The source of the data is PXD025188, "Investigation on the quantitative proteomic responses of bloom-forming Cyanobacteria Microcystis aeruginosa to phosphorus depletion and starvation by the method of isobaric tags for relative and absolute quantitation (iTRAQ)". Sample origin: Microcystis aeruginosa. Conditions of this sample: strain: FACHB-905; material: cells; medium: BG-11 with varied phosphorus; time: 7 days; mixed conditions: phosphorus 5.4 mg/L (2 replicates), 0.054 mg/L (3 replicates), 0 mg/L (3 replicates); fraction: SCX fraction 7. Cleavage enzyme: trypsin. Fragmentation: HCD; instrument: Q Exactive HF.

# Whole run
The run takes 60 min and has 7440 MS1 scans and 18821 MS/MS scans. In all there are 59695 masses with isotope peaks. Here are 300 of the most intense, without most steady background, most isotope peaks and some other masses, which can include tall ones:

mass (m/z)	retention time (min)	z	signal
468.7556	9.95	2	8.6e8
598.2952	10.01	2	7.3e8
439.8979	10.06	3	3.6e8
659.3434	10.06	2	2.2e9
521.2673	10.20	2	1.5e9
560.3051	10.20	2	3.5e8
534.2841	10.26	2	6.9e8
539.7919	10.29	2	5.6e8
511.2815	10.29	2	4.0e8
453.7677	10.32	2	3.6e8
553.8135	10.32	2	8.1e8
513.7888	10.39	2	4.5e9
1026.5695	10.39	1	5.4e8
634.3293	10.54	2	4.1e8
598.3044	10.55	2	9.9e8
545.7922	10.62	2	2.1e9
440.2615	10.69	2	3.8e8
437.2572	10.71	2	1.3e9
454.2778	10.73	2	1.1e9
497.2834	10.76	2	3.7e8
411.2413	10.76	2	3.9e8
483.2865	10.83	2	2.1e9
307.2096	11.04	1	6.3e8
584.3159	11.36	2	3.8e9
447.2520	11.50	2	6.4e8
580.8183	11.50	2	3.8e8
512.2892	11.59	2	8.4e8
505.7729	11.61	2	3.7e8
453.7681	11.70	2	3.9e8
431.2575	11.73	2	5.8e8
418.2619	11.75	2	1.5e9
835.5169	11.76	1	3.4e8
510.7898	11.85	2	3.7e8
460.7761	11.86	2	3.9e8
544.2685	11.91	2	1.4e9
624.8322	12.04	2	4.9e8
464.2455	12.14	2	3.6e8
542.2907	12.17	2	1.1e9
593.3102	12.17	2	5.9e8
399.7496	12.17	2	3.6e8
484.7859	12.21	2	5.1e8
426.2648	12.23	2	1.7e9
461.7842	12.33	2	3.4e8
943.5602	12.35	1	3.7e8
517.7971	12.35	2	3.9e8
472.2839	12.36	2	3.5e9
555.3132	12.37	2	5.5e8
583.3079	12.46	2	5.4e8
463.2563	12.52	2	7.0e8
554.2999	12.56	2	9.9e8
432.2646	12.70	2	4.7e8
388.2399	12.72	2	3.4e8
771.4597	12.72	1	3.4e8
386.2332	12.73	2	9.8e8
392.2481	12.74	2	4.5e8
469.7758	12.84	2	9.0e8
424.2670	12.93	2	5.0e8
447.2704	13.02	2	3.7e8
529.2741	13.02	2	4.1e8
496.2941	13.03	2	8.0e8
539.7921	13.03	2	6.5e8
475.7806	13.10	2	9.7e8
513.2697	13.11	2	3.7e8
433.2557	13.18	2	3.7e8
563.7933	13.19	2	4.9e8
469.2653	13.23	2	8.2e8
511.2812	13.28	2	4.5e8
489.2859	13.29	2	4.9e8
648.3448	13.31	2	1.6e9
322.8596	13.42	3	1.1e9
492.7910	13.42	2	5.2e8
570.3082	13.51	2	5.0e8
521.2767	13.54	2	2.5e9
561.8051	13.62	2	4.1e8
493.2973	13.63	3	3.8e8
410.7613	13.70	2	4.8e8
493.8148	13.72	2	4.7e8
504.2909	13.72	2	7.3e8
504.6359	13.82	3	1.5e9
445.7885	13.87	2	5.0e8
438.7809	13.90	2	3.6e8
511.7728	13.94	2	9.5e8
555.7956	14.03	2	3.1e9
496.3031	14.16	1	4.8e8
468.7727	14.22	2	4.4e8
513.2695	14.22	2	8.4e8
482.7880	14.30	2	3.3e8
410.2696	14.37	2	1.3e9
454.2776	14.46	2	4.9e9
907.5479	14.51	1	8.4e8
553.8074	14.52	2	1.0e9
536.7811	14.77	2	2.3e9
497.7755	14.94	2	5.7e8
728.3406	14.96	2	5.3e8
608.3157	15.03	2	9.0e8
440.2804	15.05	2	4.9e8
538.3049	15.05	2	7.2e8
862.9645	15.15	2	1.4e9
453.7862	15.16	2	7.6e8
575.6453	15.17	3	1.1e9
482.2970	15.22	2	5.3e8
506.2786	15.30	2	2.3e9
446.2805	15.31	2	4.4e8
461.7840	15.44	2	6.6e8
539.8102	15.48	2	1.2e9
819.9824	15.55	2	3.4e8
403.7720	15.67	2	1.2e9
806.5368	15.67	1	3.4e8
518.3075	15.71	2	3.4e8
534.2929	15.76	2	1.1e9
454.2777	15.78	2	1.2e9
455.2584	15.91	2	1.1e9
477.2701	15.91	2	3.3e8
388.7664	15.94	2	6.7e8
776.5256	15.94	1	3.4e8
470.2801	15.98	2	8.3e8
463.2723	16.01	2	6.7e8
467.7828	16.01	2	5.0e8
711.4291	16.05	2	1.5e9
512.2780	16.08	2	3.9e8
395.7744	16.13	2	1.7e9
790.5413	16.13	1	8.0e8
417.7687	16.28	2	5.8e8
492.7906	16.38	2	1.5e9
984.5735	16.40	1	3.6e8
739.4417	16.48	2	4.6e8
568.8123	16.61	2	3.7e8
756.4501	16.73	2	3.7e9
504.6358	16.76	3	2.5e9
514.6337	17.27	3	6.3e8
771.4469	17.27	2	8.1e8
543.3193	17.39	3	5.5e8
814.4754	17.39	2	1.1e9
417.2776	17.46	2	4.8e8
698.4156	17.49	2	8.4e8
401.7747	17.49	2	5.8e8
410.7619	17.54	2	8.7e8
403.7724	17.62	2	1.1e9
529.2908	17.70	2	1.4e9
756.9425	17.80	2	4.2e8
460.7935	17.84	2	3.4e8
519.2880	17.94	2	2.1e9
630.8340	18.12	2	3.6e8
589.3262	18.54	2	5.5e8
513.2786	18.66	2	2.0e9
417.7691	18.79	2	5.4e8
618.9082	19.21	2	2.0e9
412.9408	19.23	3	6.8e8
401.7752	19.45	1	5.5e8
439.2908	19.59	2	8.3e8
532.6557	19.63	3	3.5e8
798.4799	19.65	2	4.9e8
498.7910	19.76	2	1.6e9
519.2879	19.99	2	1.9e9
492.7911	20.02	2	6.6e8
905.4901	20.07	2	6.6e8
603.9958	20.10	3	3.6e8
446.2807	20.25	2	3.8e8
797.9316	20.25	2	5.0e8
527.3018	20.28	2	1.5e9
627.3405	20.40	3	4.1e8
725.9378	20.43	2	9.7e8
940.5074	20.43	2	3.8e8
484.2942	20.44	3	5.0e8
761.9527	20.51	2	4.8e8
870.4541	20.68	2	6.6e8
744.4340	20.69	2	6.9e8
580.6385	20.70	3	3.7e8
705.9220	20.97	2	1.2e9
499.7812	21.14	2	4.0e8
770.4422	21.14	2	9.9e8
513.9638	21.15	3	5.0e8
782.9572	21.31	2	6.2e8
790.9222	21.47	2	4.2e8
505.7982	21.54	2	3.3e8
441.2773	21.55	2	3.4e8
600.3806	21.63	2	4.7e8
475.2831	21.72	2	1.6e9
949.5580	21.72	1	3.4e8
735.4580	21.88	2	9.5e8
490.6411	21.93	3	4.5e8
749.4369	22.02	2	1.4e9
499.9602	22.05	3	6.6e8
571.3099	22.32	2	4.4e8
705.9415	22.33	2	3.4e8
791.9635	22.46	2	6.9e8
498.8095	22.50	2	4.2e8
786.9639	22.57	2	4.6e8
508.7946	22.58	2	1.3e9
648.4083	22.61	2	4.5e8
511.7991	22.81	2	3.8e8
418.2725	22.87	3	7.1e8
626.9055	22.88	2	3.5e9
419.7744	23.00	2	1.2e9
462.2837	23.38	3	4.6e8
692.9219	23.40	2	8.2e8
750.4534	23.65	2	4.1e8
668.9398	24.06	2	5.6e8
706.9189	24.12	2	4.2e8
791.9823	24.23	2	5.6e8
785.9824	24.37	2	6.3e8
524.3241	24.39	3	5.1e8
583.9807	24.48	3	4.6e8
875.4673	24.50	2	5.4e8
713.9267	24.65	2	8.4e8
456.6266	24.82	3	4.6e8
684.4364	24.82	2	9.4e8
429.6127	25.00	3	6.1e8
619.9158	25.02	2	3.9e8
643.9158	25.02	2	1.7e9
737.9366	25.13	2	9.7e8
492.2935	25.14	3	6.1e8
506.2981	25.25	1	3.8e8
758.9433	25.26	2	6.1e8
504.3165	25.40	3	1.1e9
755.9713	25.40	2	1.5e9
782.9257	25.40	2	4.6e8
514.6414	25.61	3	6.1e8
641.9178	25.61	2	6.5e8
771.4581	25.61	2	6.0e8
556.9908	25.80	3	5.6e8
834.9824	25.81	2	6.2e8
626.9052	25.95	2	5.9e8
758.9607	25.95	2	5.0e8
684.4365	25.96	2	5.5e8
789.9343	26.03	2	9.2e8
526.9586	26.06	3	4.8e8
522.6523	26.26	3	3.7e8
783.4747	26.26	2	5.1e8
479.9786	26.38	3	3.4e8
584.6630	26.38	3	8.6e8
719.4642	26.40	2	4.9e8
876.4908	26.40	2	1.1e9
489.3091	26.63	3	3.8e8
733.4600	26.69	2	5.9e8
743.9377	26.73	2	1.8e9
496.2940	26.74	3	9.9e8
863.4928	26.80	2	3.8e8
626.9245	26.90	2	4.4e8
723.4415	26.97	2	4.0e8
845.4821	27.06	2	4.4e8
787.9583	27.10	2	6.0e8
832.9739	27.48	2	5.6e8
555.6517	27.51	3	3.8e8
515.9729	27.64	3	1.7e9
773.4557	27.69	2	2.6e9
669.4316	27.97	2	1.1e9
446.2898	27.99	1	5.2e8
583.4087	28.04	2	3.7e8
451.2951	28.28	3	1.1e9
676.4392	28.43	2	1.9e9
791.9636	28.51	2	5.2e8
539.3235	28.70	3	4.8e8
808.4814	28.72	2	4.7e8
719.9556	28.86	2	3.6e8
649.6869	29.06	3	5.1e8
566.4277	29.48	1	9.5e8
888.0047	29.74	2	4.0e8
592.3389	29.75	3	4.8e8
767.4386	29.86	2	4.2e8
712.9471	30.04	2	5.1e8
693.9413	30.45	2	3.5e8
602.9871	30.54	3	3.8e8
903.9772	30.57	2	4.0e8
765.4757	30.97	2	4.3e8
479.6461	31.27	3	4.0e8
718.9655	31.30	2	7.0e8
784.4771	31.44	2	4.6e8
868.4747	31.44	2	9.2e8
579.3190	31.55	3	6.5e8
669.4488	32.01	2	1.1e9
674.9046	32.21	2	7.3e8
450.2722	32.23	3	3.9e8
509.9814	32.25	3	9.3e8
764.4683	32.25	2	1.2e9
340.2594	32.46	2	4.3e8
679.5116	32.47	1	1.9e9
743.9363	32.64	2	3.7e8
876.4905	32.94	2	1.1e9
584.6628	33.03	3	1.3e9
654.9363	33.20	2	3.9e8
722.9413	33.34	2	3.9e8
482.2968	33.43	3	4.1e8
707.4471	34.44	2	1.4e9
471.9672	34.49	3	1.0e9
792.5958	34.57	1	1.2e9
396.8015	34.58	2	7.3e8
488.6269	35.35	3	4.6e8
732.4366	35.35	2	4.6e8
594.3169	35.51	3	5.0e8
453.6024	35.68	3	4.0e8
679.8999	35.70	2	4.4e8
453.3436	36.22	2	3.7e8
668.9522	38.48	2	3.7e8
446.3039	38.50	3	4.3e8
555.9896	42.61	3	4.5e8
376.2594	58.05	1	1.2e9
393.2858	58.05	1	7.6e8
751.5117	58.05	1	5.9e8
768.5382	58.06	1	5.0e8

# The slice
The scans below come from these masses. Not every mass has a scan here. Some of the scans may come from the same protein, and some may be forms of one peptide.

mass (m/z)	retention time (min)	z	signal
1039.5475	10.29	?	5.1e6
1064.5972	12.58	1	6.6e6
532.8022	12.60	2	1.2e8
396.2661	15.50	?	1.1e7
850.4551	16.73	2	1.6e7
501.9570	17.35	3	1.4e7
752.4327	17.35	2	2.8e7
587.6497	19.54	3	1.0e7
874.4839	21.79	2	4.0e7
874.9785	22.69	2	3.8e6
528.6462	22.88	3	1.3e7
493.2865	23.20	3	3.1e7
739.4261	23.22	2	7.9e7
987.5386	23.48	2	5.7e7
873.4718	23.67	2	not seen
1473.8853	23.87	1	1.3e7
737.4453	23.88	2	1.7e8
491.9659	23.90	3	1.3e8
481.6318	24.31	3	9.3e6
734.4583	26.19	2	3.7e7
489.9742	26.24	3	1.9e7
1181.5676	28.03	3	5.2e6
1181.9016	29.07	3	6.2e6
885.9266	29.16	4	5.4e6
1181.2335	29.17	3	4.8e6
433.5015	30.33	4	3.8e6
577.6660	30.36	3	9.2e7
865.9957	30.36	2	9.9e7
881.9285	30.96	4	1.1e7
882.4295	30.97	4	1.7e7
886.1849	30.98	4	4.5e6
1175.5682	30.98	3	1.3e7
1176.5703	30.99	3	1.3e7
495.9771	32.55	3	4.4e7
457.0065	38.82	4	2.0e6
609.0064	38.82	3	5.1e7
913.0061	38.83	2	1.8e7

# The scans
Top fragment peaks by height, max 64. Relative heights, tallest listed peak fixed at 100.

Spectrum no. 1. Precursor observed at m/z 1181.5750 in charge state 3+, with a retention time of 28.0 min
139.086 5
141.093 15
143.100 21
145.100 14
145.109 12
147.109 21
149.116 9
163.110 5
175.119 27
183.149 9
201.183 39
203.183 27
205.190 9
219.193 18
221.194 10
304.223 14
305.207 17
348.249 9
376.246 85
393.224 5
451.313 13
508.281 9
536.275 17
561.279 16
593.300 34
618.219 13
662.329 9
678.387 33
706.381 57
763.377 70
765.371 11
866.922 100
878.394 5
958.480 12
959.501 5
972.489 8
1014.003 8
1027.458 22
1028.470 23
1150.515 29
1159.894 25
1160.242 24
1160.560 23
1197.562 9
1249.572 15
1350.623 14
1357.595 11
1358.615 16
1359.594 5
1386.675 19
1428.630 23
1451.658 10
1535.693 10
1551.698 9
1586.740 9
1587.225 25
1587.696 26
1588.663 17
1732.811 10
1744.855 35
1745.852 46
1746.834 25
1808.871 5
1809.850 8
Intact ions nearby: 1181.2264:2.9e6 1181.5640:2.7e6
Marked peaks: y1 = 175.12, y5 = 561.28, y6 = 662.33, y7 = 763.38, y8 = 878.39, y11 = 1150.52, y12 = 1249.57, y13 = 1350.62, y14 = 1451.66, y17 = 1808.87, b1 = 376.25, b2 = 536.28, b3 = 593.30, b4 = 706.38, b14 = 1732.81, b14^2+ = 866.92, y17-CH4SO = 1744.86, a1 = 348.25, a2 = 508.28, a4 = 678.39, internal PGTSC[Carbamidomethyl]D = 618.22, y17-CH4SO isotope = 1745.85
Leading candidate: [iTRAQ8plex]-AC[Carbamidomethyl]GLPGVRPGTSC[Carbamidomethyl]DPIM[Oxidation]TTVGSQDTTGPMTR as its M+2 isotope
How sure: probable, 90%
Protein: Aconitate hydratase B (MAE_61240, B0JK92)

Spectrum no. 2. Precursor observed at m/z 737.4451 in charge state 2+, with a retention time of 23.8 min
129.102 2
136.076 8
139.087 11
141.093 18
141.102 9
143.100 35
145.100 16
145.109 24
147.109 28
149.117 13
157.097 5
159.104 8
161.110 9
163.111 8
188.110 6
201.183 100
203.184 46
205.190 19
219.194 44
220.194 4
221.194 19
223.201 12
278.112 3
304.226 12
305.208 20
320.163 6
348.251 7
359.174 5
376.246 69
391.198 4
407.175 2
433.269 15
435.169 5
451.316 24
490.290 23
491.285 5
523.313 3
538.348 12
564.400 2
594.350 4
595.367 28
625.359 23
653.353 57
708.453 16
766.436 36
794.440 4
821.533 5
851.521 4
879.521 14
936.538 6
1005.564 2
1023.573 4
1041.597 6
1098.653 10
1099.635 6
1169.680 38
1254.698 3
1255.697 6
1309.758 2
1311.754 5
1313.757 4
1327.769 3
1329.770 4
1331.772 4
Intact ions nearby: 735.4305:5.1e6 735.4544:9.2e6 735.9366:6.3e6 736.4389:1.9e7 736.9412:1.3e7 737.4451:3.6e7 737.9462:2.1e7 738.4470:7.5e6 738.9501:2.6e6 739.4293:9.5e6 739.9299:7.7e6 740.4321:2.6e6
Marked peaks: y1 = 451.32, y2 = 538.35, y3 = 595.37, y4 = 708.45, y5 = 821.53, b1 = 376.25, b2 = 433.27, b3 = 490.29, b4 = 653.35, b5 = 766.44, b6 = 879.52, b7 = 936.54, b8 = 1023.57, b8-H2O = 1005.56, a1 = 348.25, a4 = 625.36, a6 = 851.52, internal GGY = 278.11, internal GGYI = 391.20, imm(Y) = 136.08, intact tag = 305.21
Leading candidate: [iTRAQ8plex]-AGGYILGSK[iTRAQ8plex]
How sure: confident, 99%
Protein: Aconitate hydratase B (MAE_61240, B0JK92)

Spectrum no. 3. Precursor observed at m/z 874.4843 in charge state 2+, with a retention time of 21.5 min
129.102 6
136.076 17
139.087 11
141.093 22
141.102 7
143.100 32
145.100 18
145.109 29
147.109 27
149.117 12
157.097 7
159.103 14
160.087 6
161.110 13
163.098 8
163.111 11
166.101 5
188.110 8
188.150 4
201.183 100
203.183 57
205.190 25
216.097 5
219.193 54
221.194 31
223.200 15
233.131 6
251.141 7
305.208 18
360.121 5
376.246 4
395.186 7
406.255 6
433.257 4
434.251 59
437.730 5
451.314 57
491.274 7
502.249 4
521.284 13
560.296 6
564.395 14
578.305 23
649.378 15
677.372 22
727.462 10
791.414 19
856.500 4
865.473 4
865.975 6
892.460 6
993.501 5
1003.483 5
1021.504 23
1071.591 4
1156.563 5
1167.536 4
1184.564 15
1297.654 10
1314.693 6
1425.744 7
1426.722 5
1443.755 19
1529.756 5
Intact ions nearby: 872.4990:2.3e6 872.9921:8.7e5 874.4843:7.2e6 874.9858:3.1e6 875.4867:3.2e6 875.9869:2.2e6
Marked peaks: y1 = 451.31, y2 = 564.40, y3 = 727.46, y4 = 856.50, y6 = 1071.59, b1 = 434.25, b2 = 521.28, b3 = 578.31, b4 = 677.37, b5 = 791.41, b6 = 892.46, b7 = 1021.50, b8 = 1184.56, b9 = 1297.65, b3-H2O = 560.30, b7-H2O = 1003.48, b8-NH3 = 1167.54, a1 = 406.26, a4 = 649.38, a7 = 993.50, a8 = 1156.56, p-H2O^2+ = 865.47, p-NH3^2+ = 865.98, imm(Y) = 136.08, intact tag = 305.21
Leading candidate: [iTRAQ8plex]-ESGVNTEYLK[iTRAQ8plex]
How sure: confident, 99%
Protein: Acetolactate synthase small subunit (ilvN, B0JVP1)

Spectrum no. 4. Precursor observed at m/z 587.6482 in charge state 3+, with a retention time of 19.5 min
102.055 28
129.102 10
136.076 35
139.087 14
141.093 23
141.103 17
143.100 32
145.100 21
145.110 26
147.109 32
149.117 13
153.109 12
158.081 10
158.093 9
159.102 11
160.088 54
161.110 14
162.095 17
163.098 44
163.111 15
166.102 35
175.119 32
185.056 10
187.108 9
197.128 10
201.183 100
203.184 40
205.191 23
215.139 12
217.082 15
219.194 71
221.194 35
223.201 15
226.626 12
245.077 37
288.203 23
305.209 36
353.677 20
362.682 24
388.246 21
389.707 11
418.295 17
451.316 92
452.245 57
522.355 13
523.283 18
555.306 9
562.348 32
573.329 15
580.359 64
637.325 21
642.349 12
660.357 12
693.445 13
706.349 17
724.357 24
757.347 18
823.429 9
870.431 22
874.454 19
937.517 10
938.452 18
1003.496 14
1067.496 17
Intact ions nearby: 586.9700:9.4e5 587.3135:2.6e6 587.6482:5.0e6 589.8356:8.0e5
Marked peaks: y1 = 451.32, y2 = 580.36, y3 = 693.45, y5 = 937.52, b1 = 452.25, b2 = 523.28, b3 = 637.33, b4 = 724.36, b5 = 823.43, b6 = 938.45, b7 = 1067.50, y2-H2O = 562.35, b3-CH4SO = 573.33, b4-CH4SO = 660.36, b4-H2O = 706.35, b6-CH4SO = 874.45, b7-CH4SO = 1003.50, imm(E) = 102.06, intact tag = 305.21
Leading candidate: [iTRAQ8plex]-M[Oxidation]ANSVDEIEK[iTRAQ8plex] as its M+1 isotope
How sure: confident, 99%
Protein: oligopeptidase A (MAE_12310, B0JT09)

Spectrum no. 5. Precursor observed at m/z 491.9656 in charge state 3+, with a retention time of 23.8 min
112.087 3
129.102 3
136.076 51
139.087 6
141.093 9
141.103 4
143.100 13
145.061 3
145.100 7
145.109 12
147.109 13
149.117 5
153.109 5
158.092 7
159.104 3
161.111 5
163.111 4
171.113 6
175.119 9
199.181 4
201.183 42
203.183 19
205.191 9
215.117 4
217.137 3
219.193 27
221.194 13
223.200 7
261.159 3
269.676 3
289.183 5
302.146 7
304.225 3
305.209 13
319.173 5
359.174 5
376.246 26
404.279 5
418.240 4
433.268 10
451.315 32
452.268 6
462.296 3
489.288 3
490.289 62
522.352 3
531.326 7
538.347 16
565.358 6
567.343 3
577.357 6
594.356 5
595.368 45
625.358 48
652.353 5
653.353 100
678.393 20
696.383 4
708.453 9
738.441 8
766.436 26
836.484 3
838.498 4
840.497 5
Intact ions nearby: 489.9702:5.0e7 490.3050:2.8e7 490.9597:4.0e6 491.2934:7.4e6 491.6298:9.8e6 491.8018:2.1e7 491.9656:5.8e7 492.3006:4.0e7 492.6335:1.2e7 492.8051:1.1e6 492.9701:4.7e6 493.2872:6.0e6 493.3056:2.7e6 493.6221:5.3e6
The same neutral mass as scan 2, in a different charge state and at about the same time. The peaks in common include that scan's b2, b3, b4, b5, y1, y2, y3 and y4.
Marked peaks: y1 = 451.32, y2 = 538.35, y2^2+ = 269.68, y3 = 595.37, y4 = 708.45, b1 = 376.25, b2 = 433.27, b3 = 490.29, b4 = 653.35, b5 = 766.44, y3-H2O = 577.36, y3-H2O^2+ = 289.18, a3 = 462.30, a4 = 625.36, a5 = 738.44, internal GS = 145.06, internal LG = 171.11, imm(Y) = 136.08, intact tag = 305.21
Leading candidate: [iTRAQ8plex]-AGGYILGSK[iTRAQ8plex]
How sure: confident, 99%
Protein: Aconitate hydratase B (MAE_61240, B0JK92)

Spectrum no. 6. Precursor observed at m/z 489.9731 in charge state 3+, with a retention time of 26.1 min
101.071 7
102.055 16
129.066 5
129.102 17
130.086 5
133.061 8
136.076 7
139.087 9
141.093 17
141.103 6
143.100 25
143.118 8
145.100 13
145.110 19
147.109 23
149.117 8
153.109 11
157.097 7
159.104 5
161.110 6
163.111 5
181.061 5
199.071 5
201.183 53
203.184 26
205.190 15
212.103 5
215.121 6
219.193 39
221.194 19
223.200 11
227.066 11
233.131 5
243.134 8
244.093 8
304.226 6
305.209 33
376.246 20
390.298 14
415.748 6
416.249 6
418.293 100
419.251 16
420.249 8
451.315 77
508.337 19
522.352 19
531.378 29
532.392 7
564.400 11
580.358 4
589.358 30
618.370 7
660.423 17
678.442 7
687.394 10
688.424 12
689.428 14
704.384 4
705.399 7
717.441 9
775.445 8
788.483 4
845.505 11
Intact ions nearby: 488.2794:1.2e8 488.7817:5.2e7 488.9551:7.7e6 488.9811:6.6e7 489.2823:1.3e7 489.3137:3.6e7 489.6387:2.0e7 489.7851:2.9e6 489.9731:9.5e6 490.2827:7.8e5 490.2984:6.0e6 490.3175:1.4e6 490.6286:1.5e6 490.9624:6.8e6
Marked peaks: y1 = 451.32, y2 = 522.35, y4 = 678.44, b1 = 418.29, b2 = 531.38, b3 = 660.42, b4 = 717.44, b5 = 788.48, b6 = 845.51, a1 = 390.30, imm(E) = 102.06, intact tag = 305.21
Leading candidate: [iTRAQ8plex]-ILEGAGVAK[iTRAQ8plex] as its M+2 isotope
How sure: probable, 90%
Protein: Aconitate hydratase B (MAE_61240, B0JK92)

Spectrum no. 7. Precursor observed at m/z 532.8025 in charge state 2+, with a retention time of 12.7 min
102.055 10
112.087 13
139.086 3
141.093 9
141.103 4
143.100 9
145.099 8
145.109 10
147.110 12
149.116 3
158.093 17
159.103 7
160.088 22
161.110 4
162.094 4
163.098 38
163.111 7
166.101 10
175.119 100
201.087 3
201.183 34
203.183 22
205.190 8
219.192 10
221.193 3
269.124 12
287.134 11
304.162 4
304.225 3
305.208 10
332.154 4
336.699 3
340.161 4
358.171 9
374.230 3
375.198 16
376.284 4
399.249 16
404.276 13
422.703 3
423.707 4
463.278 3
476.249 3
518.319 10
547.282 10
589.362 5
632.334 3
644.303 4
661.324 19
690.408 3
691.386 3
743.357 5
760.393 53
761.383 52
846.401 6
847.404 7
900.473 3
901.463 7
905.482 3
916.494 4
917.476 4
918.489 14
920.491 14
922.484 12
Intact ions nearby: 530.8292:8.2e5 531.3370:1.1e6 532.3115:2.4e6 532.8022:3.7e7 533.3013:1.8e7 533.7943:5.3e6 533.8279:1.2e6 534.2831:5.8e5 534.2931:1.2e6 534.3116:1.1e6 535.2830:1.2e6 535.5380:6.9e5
Marked peaks: y1 = 175.12, y2 = 304.16, y3 = 375.20, y4 = 476.25, y5 = 547.28, y6 = 661.32, b1 = 404.28, b2 = 518.32, b3 = 589.36, b4 = 690.41, y1-NH3 = 158.09, y2-NH3 = 287.13, y3-NH3 = 358.17, y6-NH3 = 644.30, a1 = 376.28, imm(E) = 102.06, imm(R-NH3) = 112.09
Leading candidate: [iTRAQ8plex]-VNATAER
How sure: confident, 99%
Protein: Acetolactate synthase small subunit (ilvN, B0JVP1)

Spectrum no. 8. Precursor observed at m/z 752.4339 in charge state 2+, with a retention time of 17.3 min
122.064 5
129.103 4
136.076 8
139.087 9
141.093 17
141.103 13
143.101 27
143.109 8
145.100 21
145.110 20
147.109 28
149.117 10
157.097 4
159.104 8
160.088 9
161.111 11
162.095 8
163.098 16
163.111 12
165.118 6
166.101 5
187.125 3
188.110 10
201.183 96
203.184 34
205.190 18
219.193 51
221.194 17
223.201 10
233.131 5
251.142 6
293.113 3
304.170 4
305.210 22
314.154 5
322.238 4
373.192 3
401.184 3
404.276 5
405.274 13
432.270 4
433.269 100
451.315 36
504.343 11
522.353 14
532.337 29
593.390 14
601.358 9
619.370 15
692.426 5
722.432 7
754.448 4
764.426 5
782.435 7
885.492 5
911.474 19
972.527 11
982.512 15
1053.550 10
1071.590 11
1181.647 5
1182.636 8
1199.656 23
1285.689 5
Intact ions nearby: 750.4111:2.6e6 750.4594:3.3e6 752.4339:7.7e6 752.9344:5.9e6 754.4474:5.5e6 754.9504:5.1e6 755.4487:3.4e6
Marked peaks: y1 = 451.32, y2 = 522.35, y3 = 593.39, y4 = 722.43, y5 = 885.49, y6 = 972.53, y7 = 1071.59, b1 = 433.27, b2 = 532.34, b3 = 619.37, b4 = 782.44, b5 = 911.47, b6 = 982.51, b7 = 1053.55, b3-H2O = 601.36, b4-H2O = 764.43, a1 = 405.27, a2 = 504.34, imm(Y) = 136.08, intact tag = 305.21
Leading candidate: [iTRAQ8plex]-QVSYEAAK[iTRAQ8plex]
How sure: confident, 99%
Protein: oligopeptidase A (MAE_12310, B0JT09)

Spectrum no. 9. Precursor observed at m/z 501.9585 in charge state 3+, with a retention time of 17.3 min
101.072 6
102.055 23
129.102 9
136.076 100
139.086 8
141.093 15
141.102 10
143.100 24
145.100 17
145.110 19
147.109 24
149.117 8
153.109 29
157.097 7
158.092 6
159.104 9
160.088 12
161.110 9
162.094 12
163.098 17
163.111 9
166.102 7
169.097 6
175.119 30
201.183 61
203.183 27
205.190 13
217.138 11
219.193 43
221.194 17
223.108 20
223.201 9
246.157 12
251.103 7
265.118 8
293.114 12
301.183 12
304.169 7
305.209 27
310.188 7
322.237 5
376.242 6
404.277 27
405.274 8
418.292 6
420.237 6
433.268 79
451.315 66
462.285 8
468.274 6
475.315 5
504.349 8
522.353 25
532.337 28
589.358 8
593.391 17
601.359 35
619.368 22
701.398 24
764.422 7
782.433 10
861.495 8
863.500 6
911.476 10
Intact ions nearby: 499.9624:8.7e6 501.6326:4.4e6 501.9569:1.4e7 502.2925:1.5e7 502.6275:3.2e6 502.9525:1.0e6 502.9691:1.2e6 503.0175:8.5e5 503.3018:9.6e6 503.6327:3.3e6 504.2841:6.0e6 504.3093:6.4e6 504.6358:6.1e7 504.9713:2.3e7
The same neutral mass as scan 8, in a different charge state and at about the same time. The peaks in common include scan 8's b1, b2, b3, b4, b5, y1, y2 and y3.
Marked peaks: y1 = 451.32, y2 = 522.35, y3 = 593.39, b1 = 433.27, b2 = 532.34, b3 = 619.37, b4 = 782.43, b5 = 911.48, b3-H2O = 601.36, b4-H2O = 764.42, a1 = 405.27, imm(Q) = 101.07, imm(E) = 102.06, imm(Y) = 136.08, intact tag = 305.21
Leading candidate: [iTRAQ8plex]-QVSYEAAK[iTRAQ8plex]
How sure: confident, 99%
Protein: oligopeptidase A (MAE_12310, B0JT09)

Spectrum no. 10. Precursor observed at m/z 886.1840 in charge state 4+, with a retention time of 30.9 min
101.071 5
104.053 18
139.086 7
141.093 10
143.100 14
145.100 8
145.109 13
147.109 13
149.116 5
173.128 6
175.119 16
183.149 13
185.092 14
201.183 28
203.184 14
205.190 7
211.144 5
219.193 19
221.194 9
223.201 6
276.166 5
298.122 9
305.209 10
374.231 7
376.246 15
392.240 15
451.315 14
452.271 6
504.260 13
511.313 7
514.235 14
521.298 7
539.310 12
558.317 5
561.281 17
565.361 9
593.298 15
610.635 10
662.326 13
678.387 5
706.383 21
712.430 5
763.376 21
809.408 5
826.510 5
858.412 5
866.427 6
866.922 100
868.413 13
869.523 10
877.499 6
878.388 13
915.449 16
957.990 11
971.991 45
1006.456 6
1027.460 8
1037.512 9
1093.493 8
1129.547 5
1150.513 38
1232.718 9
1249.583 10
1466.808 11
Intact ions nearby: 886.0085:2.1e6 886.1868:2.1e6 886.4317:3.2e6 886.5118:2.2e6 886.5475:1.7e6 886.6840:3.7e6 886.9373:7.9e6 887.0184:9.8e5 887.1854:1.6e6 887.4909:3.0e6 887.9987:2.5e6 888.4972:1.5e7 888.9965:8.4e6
Marked peaks: y1 = 175.12, y2 = 276.17, y4 = 504.26, y5 = 561.28, y6 = 662.33, y7 = 763.38, y9 = 1006.46, y10 = 1093.49, y11 = 1150.51, y12 = 1249.58, b1 = 376.25, b3 = 593.30, b4 = 706.38, b8^2+ = 558.32, b13^2+ = 809.41, b14^2+ = 866.92, b15^2+ = 915.45, b16^2+ = 971.99, b14-NH3^2+ = 858.41, a4 = 678.39, internal LP-CO = 183.15, internal LP = 211.14, imm(Q) = 101.07, imm(M) = 104.05, intact tag = 305.21
Leading candidate: [iTRAQ8plex]-AC[Carbamidomethyl]GLPGVRPGTSC[Carbamidomethyl]DPIM[Oxidation]TTVGSQDTTGPMTR as its M+1 isotope
How sure: probable, 90%
Protein: Aconitate hydratase B (MAE_61240, B0JK92)

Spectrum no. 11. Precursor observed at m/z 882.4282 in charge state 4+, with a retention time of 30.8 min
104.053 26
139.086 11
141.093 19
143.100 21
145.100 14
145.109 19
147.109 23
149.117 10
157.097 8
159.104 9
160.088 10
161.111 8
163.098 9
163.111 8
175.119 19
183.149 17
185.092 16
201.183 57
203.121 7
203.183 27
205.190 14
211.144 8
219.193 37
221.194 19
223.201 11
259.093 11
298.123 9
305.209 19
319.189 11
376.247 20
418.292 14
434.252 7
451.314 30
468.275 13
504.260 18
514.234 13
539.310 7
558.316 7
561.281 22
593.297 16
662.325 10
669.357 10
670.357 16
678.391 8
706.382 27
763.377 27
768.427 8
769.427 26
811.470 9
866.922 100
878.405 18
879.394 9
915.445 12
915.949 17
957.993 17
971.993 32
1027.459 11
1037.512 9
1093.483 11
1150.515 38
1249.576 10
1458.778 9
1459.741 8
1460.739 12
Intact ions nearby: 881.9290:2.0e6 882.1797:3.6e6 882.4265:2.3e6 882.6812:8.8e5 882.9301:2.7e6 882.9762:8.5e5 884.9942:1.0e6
Marked peaks: y1 = 175.12, y4 = 504.26, y5 = 561.28, y6 = 662.33, y7 = 763.38, y8 = 878.41, y10 = 1093.48, y11 = 1150.52, y12 = 1249.58, b1 = 376.25, b3 = 593.30, b4 = 706.38, b8^2+ = 558.32, b14^2+ = 866.92, b15^2+ = 915.45, b16^2+ = 971.99, b17^2+ = 1037.51, a4 = 678.39, imm(M) = 104.05, b15^2+ isotope = 915.95
Leading candidate: [iTRAQ8plex]-AC[Carbamidomethyl]GLPGVRPGTSC[Carbamidomethyl]DPIMTTVGSQDTTGPMTR as its M+2 isotope
How sure: confident, 99%
Protein: Aconitate hydratase B (MAE_61240, B0JK92)

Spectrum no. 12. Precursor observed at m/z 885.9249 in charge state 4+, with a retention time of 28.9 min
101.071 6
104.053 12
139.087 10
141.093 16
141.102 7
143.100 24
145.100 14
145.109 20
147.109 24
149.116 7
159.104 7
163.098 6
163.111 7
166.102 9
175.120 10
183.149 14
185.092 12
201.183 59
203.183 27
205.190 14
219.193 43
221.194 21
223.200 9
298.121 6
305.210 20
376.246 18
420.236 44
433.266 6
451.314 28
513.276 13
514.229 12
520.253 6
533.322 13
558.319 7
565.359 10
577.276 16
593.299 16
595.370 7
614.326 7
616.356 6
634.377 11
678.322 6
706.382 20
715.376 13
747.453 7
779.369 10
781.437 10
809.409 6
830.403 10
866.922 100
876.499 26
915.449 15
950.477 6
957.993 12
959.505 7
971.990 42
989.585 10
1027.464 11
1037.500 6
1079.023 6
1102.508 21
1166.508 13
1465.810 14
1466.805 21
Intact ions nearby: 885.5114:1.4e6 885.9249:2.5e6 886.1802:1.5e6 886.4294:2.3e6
Marked peaks: y1 = 175.12, y4 = 520.25, y5 = 577.28, y6 = 678.32, y7 = 779.37, y11 = 1166.51, b1 = 376.25, b3 = 593.30, b4 = 706.38, b8^2+ = 558.32, b13^2+ = 809.41, b14^2+ = 866.92, b15^2+ = 915.45, b16^2+ = 971.99, b17^2+ = 1037.50, y5-CH4SO = 513.28, y6-CH4SO = 614.33, y7-CH4SO = 715.38, y8-CH4SO = 830.40, y11-CH4SO = 1102.51, b18-H2O^2+ = 1079.02, imm(Q) = 101.07, imm(M) = 104.05, intact tag = 305.21
Leading candidate: [iTRAQ8plex]-AC[Carbamidomethyl]GLPGVRPGTSC[Carbamidomethyl]DPIMTTVGSQDTTGPM[Oxidation]TR
How sure: confident, 99%
Protein: Aconitate hydratase B (MAE_61240, B0JK92)

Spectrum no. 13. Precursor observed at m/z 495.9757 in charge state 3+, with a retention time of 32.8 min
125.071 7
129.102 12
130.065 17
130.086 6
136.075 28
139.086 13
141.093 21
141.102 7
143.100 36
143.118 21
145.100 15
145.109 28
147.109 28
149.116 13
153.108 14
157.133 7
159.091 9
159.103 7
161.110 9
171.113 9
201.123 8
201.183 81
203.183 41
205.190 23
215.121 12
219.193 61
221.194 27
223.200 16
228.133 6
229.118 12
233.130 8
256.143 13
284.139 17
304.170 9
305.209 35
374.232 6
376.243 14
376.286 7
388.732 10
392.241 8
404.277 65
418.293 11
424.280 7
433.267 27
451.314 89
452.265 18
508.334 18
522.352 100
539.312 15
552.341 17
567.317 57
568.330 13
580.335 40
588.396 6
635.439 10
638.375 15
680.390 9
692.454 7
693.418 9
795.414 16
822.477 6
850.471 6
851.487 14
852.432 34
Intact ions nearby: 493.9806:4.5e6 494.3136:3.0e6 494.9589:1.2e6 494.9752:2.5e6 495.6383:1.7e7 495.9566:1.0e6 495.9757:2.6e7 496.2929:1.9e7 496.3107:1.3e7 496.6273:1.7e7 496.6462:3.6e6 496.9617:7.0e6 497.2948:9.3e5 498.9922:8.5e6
Marked peaks: y1 = 451.31, y2 = 522.35, y3 = 635.44, y4 = 692.45, b1 = 376.24, b2 = 433.27, b3 = 580.34, b4 = 693.42, b6 = 851.49, a3 = 552.34, intact tag = 305.21
Leading candidate: [iTRAQ8plex]-AGFLTGIAK[iTRAQ8plex]
How sure: confident, 99%
Protein: Aconitate hydratase B (MAE_61240, B0JK92)

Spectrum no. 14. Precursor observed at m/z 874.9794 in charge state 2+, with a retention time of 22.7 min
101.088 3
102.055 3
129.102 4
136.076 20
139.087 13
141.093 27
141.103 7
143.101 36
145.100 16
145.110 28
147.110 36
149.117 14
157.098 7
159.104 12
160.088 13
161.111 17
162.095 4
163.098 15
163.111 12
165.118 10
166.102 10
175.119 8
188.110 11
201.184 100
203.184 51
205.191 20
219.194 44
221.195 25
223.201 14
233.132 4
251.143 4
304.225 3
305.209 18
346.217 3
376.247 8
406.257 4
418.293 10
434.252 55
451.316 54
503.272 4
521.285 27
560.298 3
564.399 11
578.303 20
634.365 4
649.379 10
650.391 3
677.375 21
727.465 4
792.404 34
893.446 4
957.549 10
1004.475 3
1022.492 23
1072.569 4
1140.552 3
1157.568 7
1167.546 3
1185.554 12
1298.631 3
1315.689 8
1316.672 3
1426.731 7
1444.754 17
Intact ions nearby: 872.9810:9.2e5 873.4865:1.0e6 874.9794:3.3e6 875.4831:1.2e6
Relative to scan 3, this peptide measures about 0.99 Da heavier. Shared peaks include that scan's b1, b2, b3, b4, y1, y2 and y3. Shifted by that mass: that scan's b5 to 792.40, b6 to 893.45, b7 to 1022.49, b8 to 1185.55, b9 to 1298.63.
Marked peaks: y1 = 451.32, y2 = 564.40, y3 = 727.47, y5 = 957.55, y6 = 1072.57, y9 = 1315.69, b1 = 434.25, b2 = 521.29, b3 = 578.30, b4 = 677.38, b5 = 792.40, b6 = 893.45, b7 = 1022.49, b8 = 1185.55, b9 = 1298.63, b2-H2O = 503.27, b3-H2O = 560.30, b7-H2O = 1004.48, b8-H2O = 1167.55, a1 = 406.26, a4 = 649.38, imm(E) = 102.06, imm(Y) = 136.08, intact tag = 305.21
Leading candidate: [iTRAQ8plex]-ESGVN[Deamidated]TEYLK[iTRAQ8plex]
How sure: confident, 99%
Protein: Acetolactate synthase small subunit (ilvN, B0JVP1)

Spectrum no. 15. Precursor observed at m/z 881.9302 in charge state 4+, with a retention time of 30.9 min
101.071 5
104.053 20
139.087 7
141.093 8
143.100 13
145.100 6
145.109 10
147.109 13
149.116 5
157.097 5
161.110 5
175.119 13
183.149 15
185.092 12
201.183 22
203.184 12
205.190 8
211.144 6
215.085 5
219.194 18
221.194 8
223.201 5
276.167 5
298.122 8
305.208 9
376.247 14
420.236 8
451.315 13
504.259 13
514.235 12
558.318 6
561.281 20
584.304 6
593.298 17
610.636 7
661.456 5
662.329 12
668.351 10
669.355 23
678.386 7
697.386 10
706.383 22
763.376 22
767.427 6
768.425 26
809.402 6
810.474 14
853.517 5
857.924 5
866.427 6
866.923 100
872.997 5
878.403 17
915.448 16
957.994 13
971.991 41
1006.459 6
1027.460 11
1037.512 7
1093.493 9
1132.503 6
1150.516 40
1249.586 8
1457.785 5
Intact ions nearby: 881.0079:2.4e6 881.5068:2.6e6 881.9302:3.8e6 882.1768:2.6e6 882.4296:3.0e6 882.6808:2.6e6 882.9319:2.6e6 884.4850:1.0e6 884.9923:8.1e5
Against scan 12, the neutral mass is about 15.98 Da lighter. Recurring here: that scan's b4, b8^2+, b13^2+, b14^2+, b15^2+, b16^2+, b17^2+ and y1. Shifted by that mass: that scan's y6 to 662.33, y7 to 763.38, y11 to 1150.52.
Marked peaks: y1 = 175.12, y2 = 276.17, y4 = 504.26, y5 = 561.28, y6 = 662.33, y7 = 763.38, y8 = 878.40, y9 = 1006.46, y10 = 1093.49, y11 = 1150.52, y12 = 1249.59, b1 = 376.25, b3 = 593.30, b4 = 706.38, b8^2+ = 558.32, b12 = 1457.79, b13^2+ = 809.40, b14^2+ = 866.92, b15^2+ = 915.45, b16^2+ = 971.99, b17^2+ = 1037.51, y11-H2O = 1132.50, b14-H2O^2+ = 857.92, a4 = 678.39, internal GV = 157.10, internal LP-CO = 183.15, internal LP = 211.14, imm(Q) = 101.07, imm(M) = 104.05
Leading candidate: [iTRAQ8plex]-AC[Carbamidomethyl]GLPGVRPGTSC[Carbamidomethyl]DPIMTTVGSQDTTGPMTR
How sure: probable, 90%
Protein: Aconitate hydratase B (MAE_61240, B0JK92)

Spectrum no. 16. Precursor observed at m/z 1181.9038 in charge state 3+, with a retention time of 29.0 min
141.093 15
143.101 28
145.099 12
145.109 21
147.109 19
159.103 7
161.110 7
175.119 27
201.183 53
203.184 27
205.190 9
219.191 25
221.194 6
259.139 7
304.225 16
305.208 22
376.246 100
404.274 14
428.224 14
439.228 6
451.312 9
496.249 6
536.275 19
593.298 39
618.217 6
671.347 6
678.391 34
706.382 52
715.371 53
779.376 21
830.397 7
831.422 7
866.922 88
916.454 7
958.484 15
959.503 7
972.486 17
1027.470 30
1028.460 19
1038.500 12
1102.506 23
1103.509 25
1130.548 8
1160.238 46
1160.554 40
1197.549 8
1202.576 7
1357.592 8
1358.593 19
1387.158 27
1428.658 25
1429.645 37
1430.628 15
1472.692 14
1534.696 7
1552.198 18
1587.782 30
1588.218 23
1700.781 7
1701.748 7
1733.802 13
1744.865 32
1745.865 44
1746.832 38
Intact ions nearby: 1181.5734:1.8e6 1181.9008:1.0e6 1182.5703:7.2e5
Marked peaks: y1 = 175.12, y7 = 779.38, b1 = 376.25, b2 = 536.28, b3 = 593.30, b4 = 706.38, b14^2+ = 866.92, y2-NH3 = 259.14, y7-CH4SO = 715.37, y8-CH4SO = 830.40, y11-CH4SO = 1102.51, a4 = 678.39, internal PGTSC[Carbamidomethyl]D = 618.22, intact tag = 305.21, y11-CH4SO isotope = 1103.51
Leading candidate: [iTRAQ8plex]-AC[Carbamidomethyl]GLPGVRPGTSC[Carbamidomethyl]DPIMTTVGSQDTTGPM[Oxidation]TR as its M+3 isotope
How sure: possible, 55%
Protein: Aconitate hydratase B (MAE_61240, B0JK92), if the peptide is right

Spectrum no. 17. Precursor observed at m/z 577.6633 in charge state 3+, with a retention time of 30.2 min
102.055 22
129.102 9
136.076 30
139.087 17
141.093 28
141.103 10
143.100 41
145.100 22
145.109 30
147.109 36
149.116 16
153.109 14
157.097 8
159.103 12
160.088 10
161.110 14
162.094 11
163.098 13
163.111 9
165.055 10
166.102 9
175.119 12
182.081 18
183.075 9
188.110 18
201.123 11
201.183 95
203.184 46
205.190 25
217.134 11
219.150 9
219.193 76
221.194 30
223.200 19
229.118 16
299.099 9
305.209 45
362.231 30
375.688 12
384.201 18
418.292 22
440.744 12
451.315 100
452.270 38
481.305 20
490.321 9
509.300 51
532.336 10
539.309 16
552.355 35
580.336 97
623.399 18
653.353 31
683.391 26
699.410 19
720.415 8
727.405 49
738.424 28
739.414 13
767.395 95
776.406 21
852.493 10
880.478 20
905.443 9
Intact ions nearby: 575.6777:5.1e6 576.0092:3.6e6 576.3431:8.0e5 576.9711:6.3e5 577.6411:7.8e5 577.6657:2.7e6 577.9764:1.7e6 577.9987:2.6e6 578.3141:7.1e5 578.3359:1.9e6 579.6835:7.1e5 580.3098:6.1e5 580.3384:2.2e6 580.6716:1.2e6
Marked peaks: y1 = 451.32, y3 = 623.40, y4 = 738.42, b2 = 539.31, b3 = 653.35, b4 = 767.40, b5 = 880.48, y4-H2O = 720.42, intact tag = 305.21
Leading candidate: [iTRAQ8plex]-FSNNILDATK[iTRAQ8plex]
How sure: confident, 99%
Protein: oligopeptidase A (MAE_12310, B0JT09)

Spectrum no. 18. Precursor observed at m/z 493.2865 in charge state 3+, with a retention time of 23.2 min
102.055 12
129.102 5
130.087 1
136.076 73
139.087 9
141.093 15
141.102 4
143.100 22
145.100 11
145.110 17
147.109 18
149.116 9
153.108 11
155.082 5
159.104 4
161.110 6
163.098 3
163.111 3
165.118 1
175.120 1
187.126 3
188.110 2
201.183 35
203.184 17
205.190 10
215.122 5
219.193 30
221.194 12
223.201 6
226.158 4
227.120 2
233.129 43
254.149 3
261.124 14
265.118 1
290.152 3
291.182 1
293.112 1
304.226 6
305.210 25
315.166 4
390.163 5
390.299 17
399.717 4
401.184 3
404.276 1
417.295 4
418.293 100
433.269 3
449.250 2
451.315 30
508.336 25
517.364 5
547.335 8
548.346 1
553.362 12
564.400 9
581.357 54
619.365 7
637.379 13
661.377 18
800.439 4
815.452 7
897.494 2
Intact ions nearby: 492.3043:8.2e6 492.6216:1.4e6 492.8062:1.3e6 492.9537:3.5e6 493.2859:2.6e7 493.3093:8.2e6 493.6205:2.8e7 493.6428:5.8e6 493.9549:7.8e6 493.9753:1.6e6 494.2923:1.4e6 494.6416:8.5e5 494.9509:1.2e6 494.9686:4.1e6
Marked peaks: y1 = 451.32, y2 = 508.34, y3 = 637.38, y4 = 800.44, y5 = 897.49, y5^2+ = 449.25, b1 = 418.29, b2 = 581.36, y3-H2O = 619.37, a1 = 390.30, a2 = 553.36, internal YP-CO = 233.13, internal YP = 261.12, internal YE-CO = 265.12, internal YE = 293.11, internal PYE = 390.16, imm(E) = 102.06, imm(Y) = 136.08, intact tag = 305.21
Leading candidate: [iTRAQ8plex]-IYPYEGK[iTRAQ8plex]
How sure: confident, 99%
Protein: Aconitate hydratase B (MAE_61240, B0JK92)

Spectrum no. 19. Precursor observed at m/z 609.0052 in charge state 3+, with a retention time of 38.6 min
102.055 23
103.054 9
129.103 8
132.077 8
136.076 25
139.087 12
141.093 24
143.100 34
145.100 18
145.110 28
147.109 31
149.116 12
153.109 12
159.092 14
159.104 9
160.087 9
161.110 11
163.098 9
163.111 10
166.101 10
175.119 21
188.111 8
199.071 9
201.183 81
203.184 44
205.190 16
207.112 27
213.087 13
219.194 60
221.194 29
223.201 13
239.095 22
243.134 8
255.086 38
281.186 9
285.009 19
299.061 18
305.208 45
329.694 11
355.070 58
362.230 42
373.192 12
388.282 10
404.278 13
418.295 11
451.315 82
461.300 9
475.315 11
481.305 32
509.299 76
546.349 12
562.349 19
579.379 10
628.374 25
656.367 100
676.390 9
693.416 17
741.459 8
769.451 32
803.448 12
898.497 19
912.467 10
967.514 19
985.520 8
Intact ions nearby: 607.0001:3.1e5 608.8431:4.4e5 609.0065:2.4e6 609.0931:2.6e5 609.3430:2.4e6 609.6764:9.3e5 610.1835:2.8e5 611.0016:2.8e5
Marked peaks: y1 = 451.32, y2 = 579.38, y3 = 693.42, b1 = 362.23, b2 = 509.30, b3 = 656.37, b4 = 769.45, b5 = 898.50, b6 = 985.52, y2-NH3 = 562.35, y3-NH3 = 676.39, b6-H2O = 967.51, a2 = 481.31, a3 = 628.37, a4 = 741.46, imm(E) = 102.06, intact tag = 305.21
Leading candidate: [iTRAQ8plex]-GFFLESFNQK[iTRAQ8plex]
How sure: confident, 99%
Protein: dTDP-4-dehydrorhamnose 3,5-epimerase (rfbC, B0JFP5)

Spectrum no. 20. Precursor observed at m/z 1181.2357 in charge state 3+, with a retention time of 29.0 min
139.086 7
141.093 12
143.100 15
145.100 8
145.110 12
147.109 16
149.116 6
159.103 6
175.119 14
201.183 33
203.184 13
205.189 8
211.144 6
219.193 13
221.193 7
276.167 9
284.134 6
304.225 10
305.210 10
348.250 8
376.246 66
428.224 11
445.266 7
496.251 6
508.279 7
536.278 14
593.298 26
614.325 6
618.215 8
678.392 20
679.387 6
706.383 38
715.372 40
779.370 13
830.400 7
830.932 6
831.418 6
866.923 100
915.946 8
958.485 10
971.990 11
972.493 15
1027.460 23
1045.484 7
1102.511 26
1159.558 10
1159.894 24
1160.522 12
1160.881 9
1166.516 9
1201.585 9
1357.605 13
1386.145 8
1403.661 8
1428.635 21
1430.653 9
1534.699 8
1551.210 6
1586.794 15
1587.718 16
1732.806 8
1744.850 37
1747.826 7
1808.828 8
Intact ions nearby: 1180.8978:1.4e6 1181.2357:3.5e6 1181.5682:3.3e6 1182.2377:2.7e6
Marked peaks: y1 = 175.12, y2 = 276.17, y7 = 779.37, y11 = 1166.52, y17 = 1808.83, b1 = 376.25, b2 = 536.28, b3 = 593.30, b4 = 706.38, b14^2+ = 866.92, b16^2+ = 971.99, y6-CH4SO = 614.33, y7-CH4SO = 715.37, y8-CH4SO = 830.40, y10-CH4SO = 1045.48, y11-CH4SO = 1102.51, y12-CH4SO = 1201.59, y17-CH4SO = 1744.85, b28-NH3^2+ = 1551.21, a1 = 348.25, a2 = 508.28, a4 = 678.39, p-CH4SO^3+ = 1159.56, internal PGTSC[Carbamidomethyl]D = 618.22, intact tag = 305.21, b16^2+ isotope = 972.49, p-CH4SO^3+ isotope = 1159.89
Leading candidate: [iTRAQ8plex]-AC[Carbamidomethyl]GLPGVRPGTSC[Carbamidomethyl]DPIMTTVGSQDTTGPM[Oxidation]TR as its M+1 isotope
How sure: probable, 90%
Protein: Aconitate hydratase B (MAE_61240, B0JK92)

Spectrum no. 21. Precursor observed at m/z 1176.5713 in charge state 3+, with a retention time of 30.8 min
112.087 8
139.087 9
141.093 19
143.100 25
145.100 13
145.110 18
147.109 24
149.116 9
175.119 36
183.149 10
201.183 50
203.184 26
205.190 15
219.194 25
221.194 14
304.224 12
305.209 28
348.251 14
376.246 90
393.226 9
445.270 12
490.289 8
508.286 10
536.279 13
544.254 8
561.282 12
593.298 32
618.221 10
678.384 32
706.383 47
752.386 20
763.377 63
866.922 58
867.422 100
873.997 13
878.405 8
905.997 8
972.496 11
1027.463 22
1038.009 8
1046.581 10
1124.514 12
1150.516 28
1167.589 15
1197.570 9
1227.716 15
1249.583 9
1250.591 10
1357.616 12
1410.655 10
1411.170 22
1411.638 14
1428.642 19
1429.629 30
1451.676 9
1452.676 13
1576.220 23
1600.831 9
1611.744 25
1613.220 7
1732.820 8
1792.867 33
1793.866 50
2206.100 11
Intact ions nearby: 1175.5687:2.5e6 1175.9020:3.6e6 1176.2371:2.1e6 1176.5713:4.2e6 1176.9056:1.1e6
Marked peaks: y1 = 175.12, y5 = 561.28, y7 = 763.38, y8 = 878.41, y11 = 1150.52, y12 = 1249.58, y14 = 1451.68, y17 = 1792.87, b1 = 376.25, b2 = 536.28, b3 = 593.30, b4 = 706.38, b14 = 1732.82, b14^2+ = 866.92, y5-NH3 = 544.25, a1 = 348.25, a2 = 508.29, internal PGTSC[Carbamidomethyl]D = 618.22, imm(R-NH3) = 112.09, b14^2+ isotope = 867.42, y12 isotope = 1250.59, y14 isotope = 1452.68, y17 isotope = 1793.87
Leading candidate: [iTRAQ8plex]-AC[Carbamidomethyl]GLPGVRPGTSC[Carbamidomethyl]DPIMTTVGSQDTTGPMTR as its M+3 isotope
How sure: probable, 90%
Protein: Aconitate hydratase B (MAE_61240, B0JK92)

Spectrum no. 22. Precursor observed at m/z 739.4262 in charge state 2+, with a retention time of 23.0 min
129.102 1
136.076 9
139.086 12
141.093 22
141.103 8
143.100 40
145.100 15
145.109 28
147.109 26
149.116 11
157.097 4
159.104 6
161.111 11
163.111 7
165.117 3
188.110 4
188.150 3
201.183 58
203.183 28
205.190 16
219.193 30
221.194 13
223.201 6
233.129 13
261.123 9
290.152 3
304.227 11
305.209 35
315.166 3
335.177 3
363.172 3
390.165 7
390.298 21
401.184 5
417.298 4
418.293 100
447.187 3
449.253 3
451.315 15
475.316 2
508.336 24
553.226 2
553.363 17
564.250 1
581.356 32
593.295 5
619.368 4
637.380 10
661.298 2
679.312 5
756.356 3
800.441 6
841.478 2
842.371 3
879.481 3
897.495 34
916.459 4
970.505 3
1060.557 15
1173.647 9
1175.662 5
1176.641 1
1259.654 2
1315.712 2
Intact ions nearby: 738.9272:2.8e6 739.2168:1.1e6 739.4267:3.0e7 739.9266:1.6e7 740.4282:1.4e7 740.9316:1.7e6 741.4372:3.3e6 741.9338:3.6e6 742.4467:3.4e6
The same neutral mass as scan 18, in a different charge state and at about the same time. Recurring here: scan 18's b1, b2, y1, y2, y3, y4, y5 and y5^2+.
Marked peaks: y1 = 451.32, y2 = 508.34, y3 = 637.38, y4 = 800.44, y5 = 897.50, y5^2+ = 449.25, y6 = 1060.56, b1 = 418.29, b2 = 581.36, b4 = 841.48, b5 = 970.51, y3-H2O = 619.37, y5-H2O = 879.48, a1 = 390.30, a2 = 553.36, internal PYE = 390.17, internal PYEG = 447.19, internal YPYE = 553.23, imm(Y) = 136.08, intact tag = 305.21
Leading candidate: [iTRAQ8plex]-IYPYEGK[iTRAQ8plex]
How sure: confident, 99%
Protein: Aconitate hydratase B (MAE_61240, B0JK92)

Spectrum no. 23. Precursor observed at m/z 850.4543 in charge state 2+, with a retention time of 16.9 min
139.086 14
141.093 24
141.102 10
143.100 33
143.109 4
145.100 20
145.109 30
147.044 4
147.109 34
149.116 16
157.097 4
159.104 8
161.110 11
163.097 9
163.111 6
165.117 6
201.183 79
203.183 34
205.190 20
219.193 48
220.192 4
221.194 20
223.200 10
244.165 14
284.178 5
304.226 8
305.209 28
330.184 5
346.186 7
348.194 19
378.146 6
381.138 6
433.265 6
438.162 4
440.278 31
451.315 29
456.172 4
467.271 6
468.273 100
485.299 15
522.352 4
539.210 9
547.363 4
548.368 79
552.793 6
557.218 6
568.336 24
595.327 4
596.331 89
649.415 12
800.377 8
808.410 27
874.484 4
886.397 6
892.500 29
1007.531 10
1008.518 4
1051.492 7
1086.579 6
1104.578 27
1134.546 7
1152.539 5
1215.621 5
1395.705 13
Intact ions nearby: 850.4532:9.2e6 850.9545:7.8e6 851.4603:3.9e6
Marked peaks: y1 = 451.32, y2 = 548.37, y3 = 649.42, y6 = 892.50, y7 = 1007.53, y8 = 1104.58, y8^2+ = 552.79, b1 = 468.27, b2 = 596.33, b4 = 808.41, b7 = 1051.49, b8 = 1152.54, y6-H2O = 874.48, a1 = 440.28, a2 = 568.34, internal PN[Deamidated]GGE = 456.17, internal PN[Deamidated]GGET = 557.22, intact tag = 305.21
Leading candidate: [iTRAQ8plex]-YQPN[Deamidated]GGETPK[iTRAQ8plex]
How sure: confident, 99%
Protein: oligopeptidase A (MAE_12310, B0JT09)

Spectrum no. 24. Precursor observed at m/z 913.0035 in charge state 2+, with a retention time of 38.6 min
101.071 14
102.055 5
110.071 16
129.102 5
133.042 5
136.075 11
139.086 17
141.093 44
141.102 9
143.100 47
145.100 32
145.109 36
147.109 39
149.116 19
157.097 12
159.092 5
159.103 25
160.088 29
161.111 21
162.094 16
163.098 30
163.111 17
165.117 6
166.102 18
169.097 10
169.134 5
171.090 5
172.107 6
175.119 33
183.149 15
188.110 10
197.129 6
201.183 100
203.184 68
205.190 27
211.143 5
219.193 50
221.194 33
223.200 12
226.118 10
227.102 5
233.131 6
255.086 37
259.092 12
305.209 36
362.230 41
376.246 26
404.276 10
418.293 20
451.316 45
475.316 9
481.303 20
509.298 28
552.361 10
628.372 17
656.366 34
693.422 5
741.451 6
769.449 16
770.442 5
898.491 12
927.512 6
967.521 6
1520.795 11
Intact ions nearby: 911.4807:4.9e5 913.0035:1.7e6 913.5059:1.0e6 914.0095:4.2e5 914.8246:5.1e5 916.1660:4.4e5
The same neutral mass as scan 19, at another charge and at about the same time. Shared peaks include scan 19's b1, b2, b3, b4, b5 and y1.
Marked peaks: y1 = 451.32, y5 = 927.51, b1 = 362.23, b2 = 509.30, b3 = 656.37, b4 = 769.45, b5 = 898.49, b6-H2O = 967.52, a2 = 481.30, a3 = 628.37, a4 = 741.45, imm(Q) = 101.07, imm(E) = 102.06, intact tag = 305.21
Leading candidate: [iTRAQ8plex]-GFFLESFNQK[iTRAQ8plex]
How sure: confident, 99%
Protein: dTDP-4-dehydrorhamnose 3,5-epimerase (rfbC, B0JFP5)

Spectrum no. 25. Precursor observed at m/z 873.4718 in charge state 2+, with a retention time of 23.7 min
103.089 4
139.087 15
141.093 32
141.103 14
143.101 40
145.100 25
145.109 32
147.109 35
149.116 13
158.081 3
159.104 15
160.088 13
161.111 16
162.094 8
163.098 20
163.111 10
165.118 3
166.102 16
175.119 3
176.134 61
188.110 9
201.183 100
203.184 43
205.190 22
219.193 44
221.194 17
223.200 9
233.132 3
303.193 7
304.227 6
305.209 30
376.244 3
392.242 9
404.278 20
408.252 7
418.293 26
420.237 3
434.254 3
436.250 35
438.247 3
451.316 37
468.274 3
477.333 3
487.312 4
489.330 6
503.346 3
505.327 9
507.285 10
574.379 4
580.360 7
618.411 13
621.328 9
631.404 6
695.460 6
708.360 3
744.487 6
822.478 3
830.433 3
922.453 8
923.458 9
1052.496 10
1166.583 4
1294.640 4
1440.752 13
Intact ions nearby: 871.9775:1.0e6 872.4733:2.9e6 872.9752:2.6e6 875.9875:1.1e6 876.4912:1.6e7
Marked peaks: y1 = 451.32, y2 = 580.36, y4 = 822.48, b1 = 436.25, b2 = 507.29, b3 = 621.33, b4 = 708.36, b6 = 922.45, a1 = 408.25, intact tag = 305.21, b6 isotope = 923.46
Leading candidate: [iTRAQ8plex]-MANSVDEIEK[iTRAQ8plex] as its M+2 isotope
How sure: probable, 85%
Protein: oligopeptidase A (MAE_12310, B0JT09)

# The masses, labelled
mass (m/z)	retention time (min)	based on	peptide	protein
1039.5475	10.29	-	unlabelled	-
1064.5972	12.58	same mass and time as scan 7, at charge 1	[iTRAQ8plex]-VNATAER	ilvN
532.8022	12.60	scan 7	[iTRAQ8plex]-VNATAER	ilvN
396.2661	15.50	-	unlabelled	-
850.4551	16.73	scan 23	[iTRAQ8plex]-YQPN[Deamidated]GGETPK[iTRAQ8plex]	oligopeptidase A (B0JT09)
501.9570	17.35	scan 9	[iTRAQ8plex]-QVSYEAAK[iTRAQ8plex]	oligopeptidase A (B0JT09)
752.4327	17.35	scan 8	[iTRAQ8plex]-QVSYEAAK[iTRAQ8plex]	oligopeptidase A (B0JT09)
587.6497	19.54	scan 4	[iTRAQ8plex]-M[Oxidation]ANSVDEIEK[iTRAQ8plex] as its M+1 isotope	oligopeptidase A (B0JT09)
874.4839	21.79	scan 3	[iTRAQ8plex]-ESGVNTEYLK[iTRAQ8plex]	ilvN
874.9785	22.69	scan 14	[iTRAQ8plex]-ESGVN[Deamidated]TEYLK[iTRAQ8plex]	ilvN
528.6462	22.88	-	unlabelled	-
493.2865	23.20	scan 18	[iTRAQ8plex]-IYPYEGK[iTRAQ8plex]	Aconitate hydratase B (B0JK92)
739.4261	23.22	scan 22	[iTRAQ8plex]-IYPYEGK[iTRAQ8plex]	Aconitate hydratase B (B0JK92)
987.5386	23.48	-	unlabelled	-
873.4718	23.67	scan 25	[iTRAQ8plex]-MANSVDEIEK[iTRAQ8plex] as its M+2 isotope	oligopeptidase A (B0JT09)
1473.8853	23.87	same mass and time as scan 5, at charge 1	[iTRAQ8plex]-AGGYILGSK[iTRAQ8plex]	Aconitate hydratase B (B0JK92)
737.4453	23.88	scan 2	[iTRAQ8plex]-AGGYILGSK[iTRAQ8plex]	Aconitate hydratase B (B0JK92)
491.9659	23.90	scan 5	[iTRAQ8plex]-AGGYILGSK[iTRAQ8plex]	Aconitate hydratase B (B0JK92)
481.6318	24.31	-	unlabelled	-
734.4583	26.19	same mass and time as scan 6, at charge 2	[iTRAQ8plex]-ILEGAGVAK[iTRAQ8plex] as its M+2 isotope	Aconitate hydratase B (B0JK92)
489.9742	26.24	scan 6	[iTRAQ8plex]-ILEGAGVAK[iTRAQ8plex] as its M+2 isotope	Aconitate hydratase B (B0JK92)
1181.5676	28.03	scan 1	[iTRAQ8plex]-AC[Carbamidomethyl]GLPGVRPGTSC[Carbamidomethyl]DPIM[Oxidation]TTVGSQDTTGPMTR as its M+2 isotope	Aconitate hydratase B (B0JK92)
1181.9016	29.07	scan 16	[iTRAQ8plex]-AC[Carbamidomethyl]GLPGVRPGTSC[Carbamidomethyl]DPIMTTVGSQDTTGPM[Oxidation]TR as its M+3 isotope (uncertain)	Aconitate hydratase B (B0JK92), if the peptide is right
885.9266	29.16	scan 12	[iTRAQ8plex]-AC[Carbamidomethyl]GLPGVRPGTSC[Carbamidomethyl]DPIMTTVGSQDTTGPM[Oxidation]TR	Aconitate hydratase B (B0JK92)
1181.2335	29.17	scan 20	[iTRAQ8plex]-AC[Carbamidomethyl]GLPGVRPGTSC[Carbamidomethyl]DPIMTTVGSQDTTGPM[Oxidation]TR as its M+1 isotope	Aconitate hydratase B (B0JK92)
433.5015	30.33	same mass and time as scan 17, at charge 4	[iTRAQ8plex]-FSNNILDATK[iTRAQ8plex]	oligopeptidase A (B0JT09)
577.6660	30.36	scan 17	[iTRAQ8plex]-FSNNILDATK[iTRAQ8plex]	oligopeptidase A (B0JT09)
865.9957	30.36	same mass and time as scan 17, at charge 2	[iTRAQ8plex]-FSNNILDATK[iTRAQ8plex]	oligopeptidase A (B0JT09)
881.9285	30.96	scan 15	[iTRAQ8plex]-AC[Carbamidomethyl]GLPGVRPGTSC[Carbamidomethyl]DPIMTTVGSQDTTGPMTR	Aconitate hydratase B (B0JK92)
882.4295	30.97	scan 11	[iTRAQ8plex]-AC[Carbamidomethyl]GLPGVRPGTSC[Carbamidomethyl]DPIMTTVGSQDTTGPMTR as its M+2 isotope	Aconitate hydratase B (B0JK92)
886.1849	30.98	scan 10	[iTRAQ8plex]-AC[Carbamidomethyl]GLPGVRPGTSC[Carbamidomethyl]DPIM[Oxidation]TTVGSQDTTGPMTR as its M+1 isotope	Aconitate hydratase B (B0JK92)
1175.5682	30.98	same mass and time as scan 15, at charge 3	[iTRAQ8plex]-AC[Carbamidomethyl]GLPGVRPGTSC[Carbamidomethyl]DPIMTTVGSQDTTGPMTR	Aconitate hydratase B (B0JK92)
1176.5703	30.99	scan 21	[iTRAQ8plex]-AC[Carbamidomethyl]GLPGVRPGTSC[Carbamidomethyl]DPIMTTVGSQDTTGPMTR as its M+3 isotope	Aconitate hydratase B (B0JK92)
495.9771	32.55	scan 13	[iTRAQ8plex]-AGFLTGIAK[iTRAQ8plex]	Aconitate hydratase B (B0JK92)
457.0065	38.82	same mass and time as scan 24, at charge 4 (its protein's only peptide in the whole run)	[iTRAQ8plex]-GFFLESFNQK[iTRAQ8plex]	rfbC (rests on one peptide)
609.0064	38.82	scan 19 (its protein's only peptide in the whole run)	[iTRAQ8plex]-GFFLESFNQK[iTRAQ8plex]	rfbC (rests on one peptide)
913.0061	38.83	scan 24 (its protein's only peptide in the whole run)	[iTRAQ8plex]-GFFLESFNQK[iTRAQ8plex]	rfbC (rests on one peptide)

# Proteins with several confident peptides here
- Scans 1, 2, 5, 6, 10, 11, 12, 13, 15, 18, 20, 21 and 22: 5 peptides of Aconitate hydratase B (MAE_61240, B0JK92). These scans cover residues 65-73, 260-268, 300-306, 382-412 and 713-721 of its 869 residues. Scan 16 may belong here too.
- Scans 3, 7 and 14: 2 peptides of Acetolactate synthase small subunit (ilvN, B0JVP1). These scans cover residues 91-97 and 157-166 of its 174 residues.
- Scans 4, 8, 9, 17, 23 and 25: 4 peptides of oligopeptidase A (MAE_12310, B0JT09). These scans cover residues 168-177, 291-300, 307-314 and 566-575 of its 683 residues.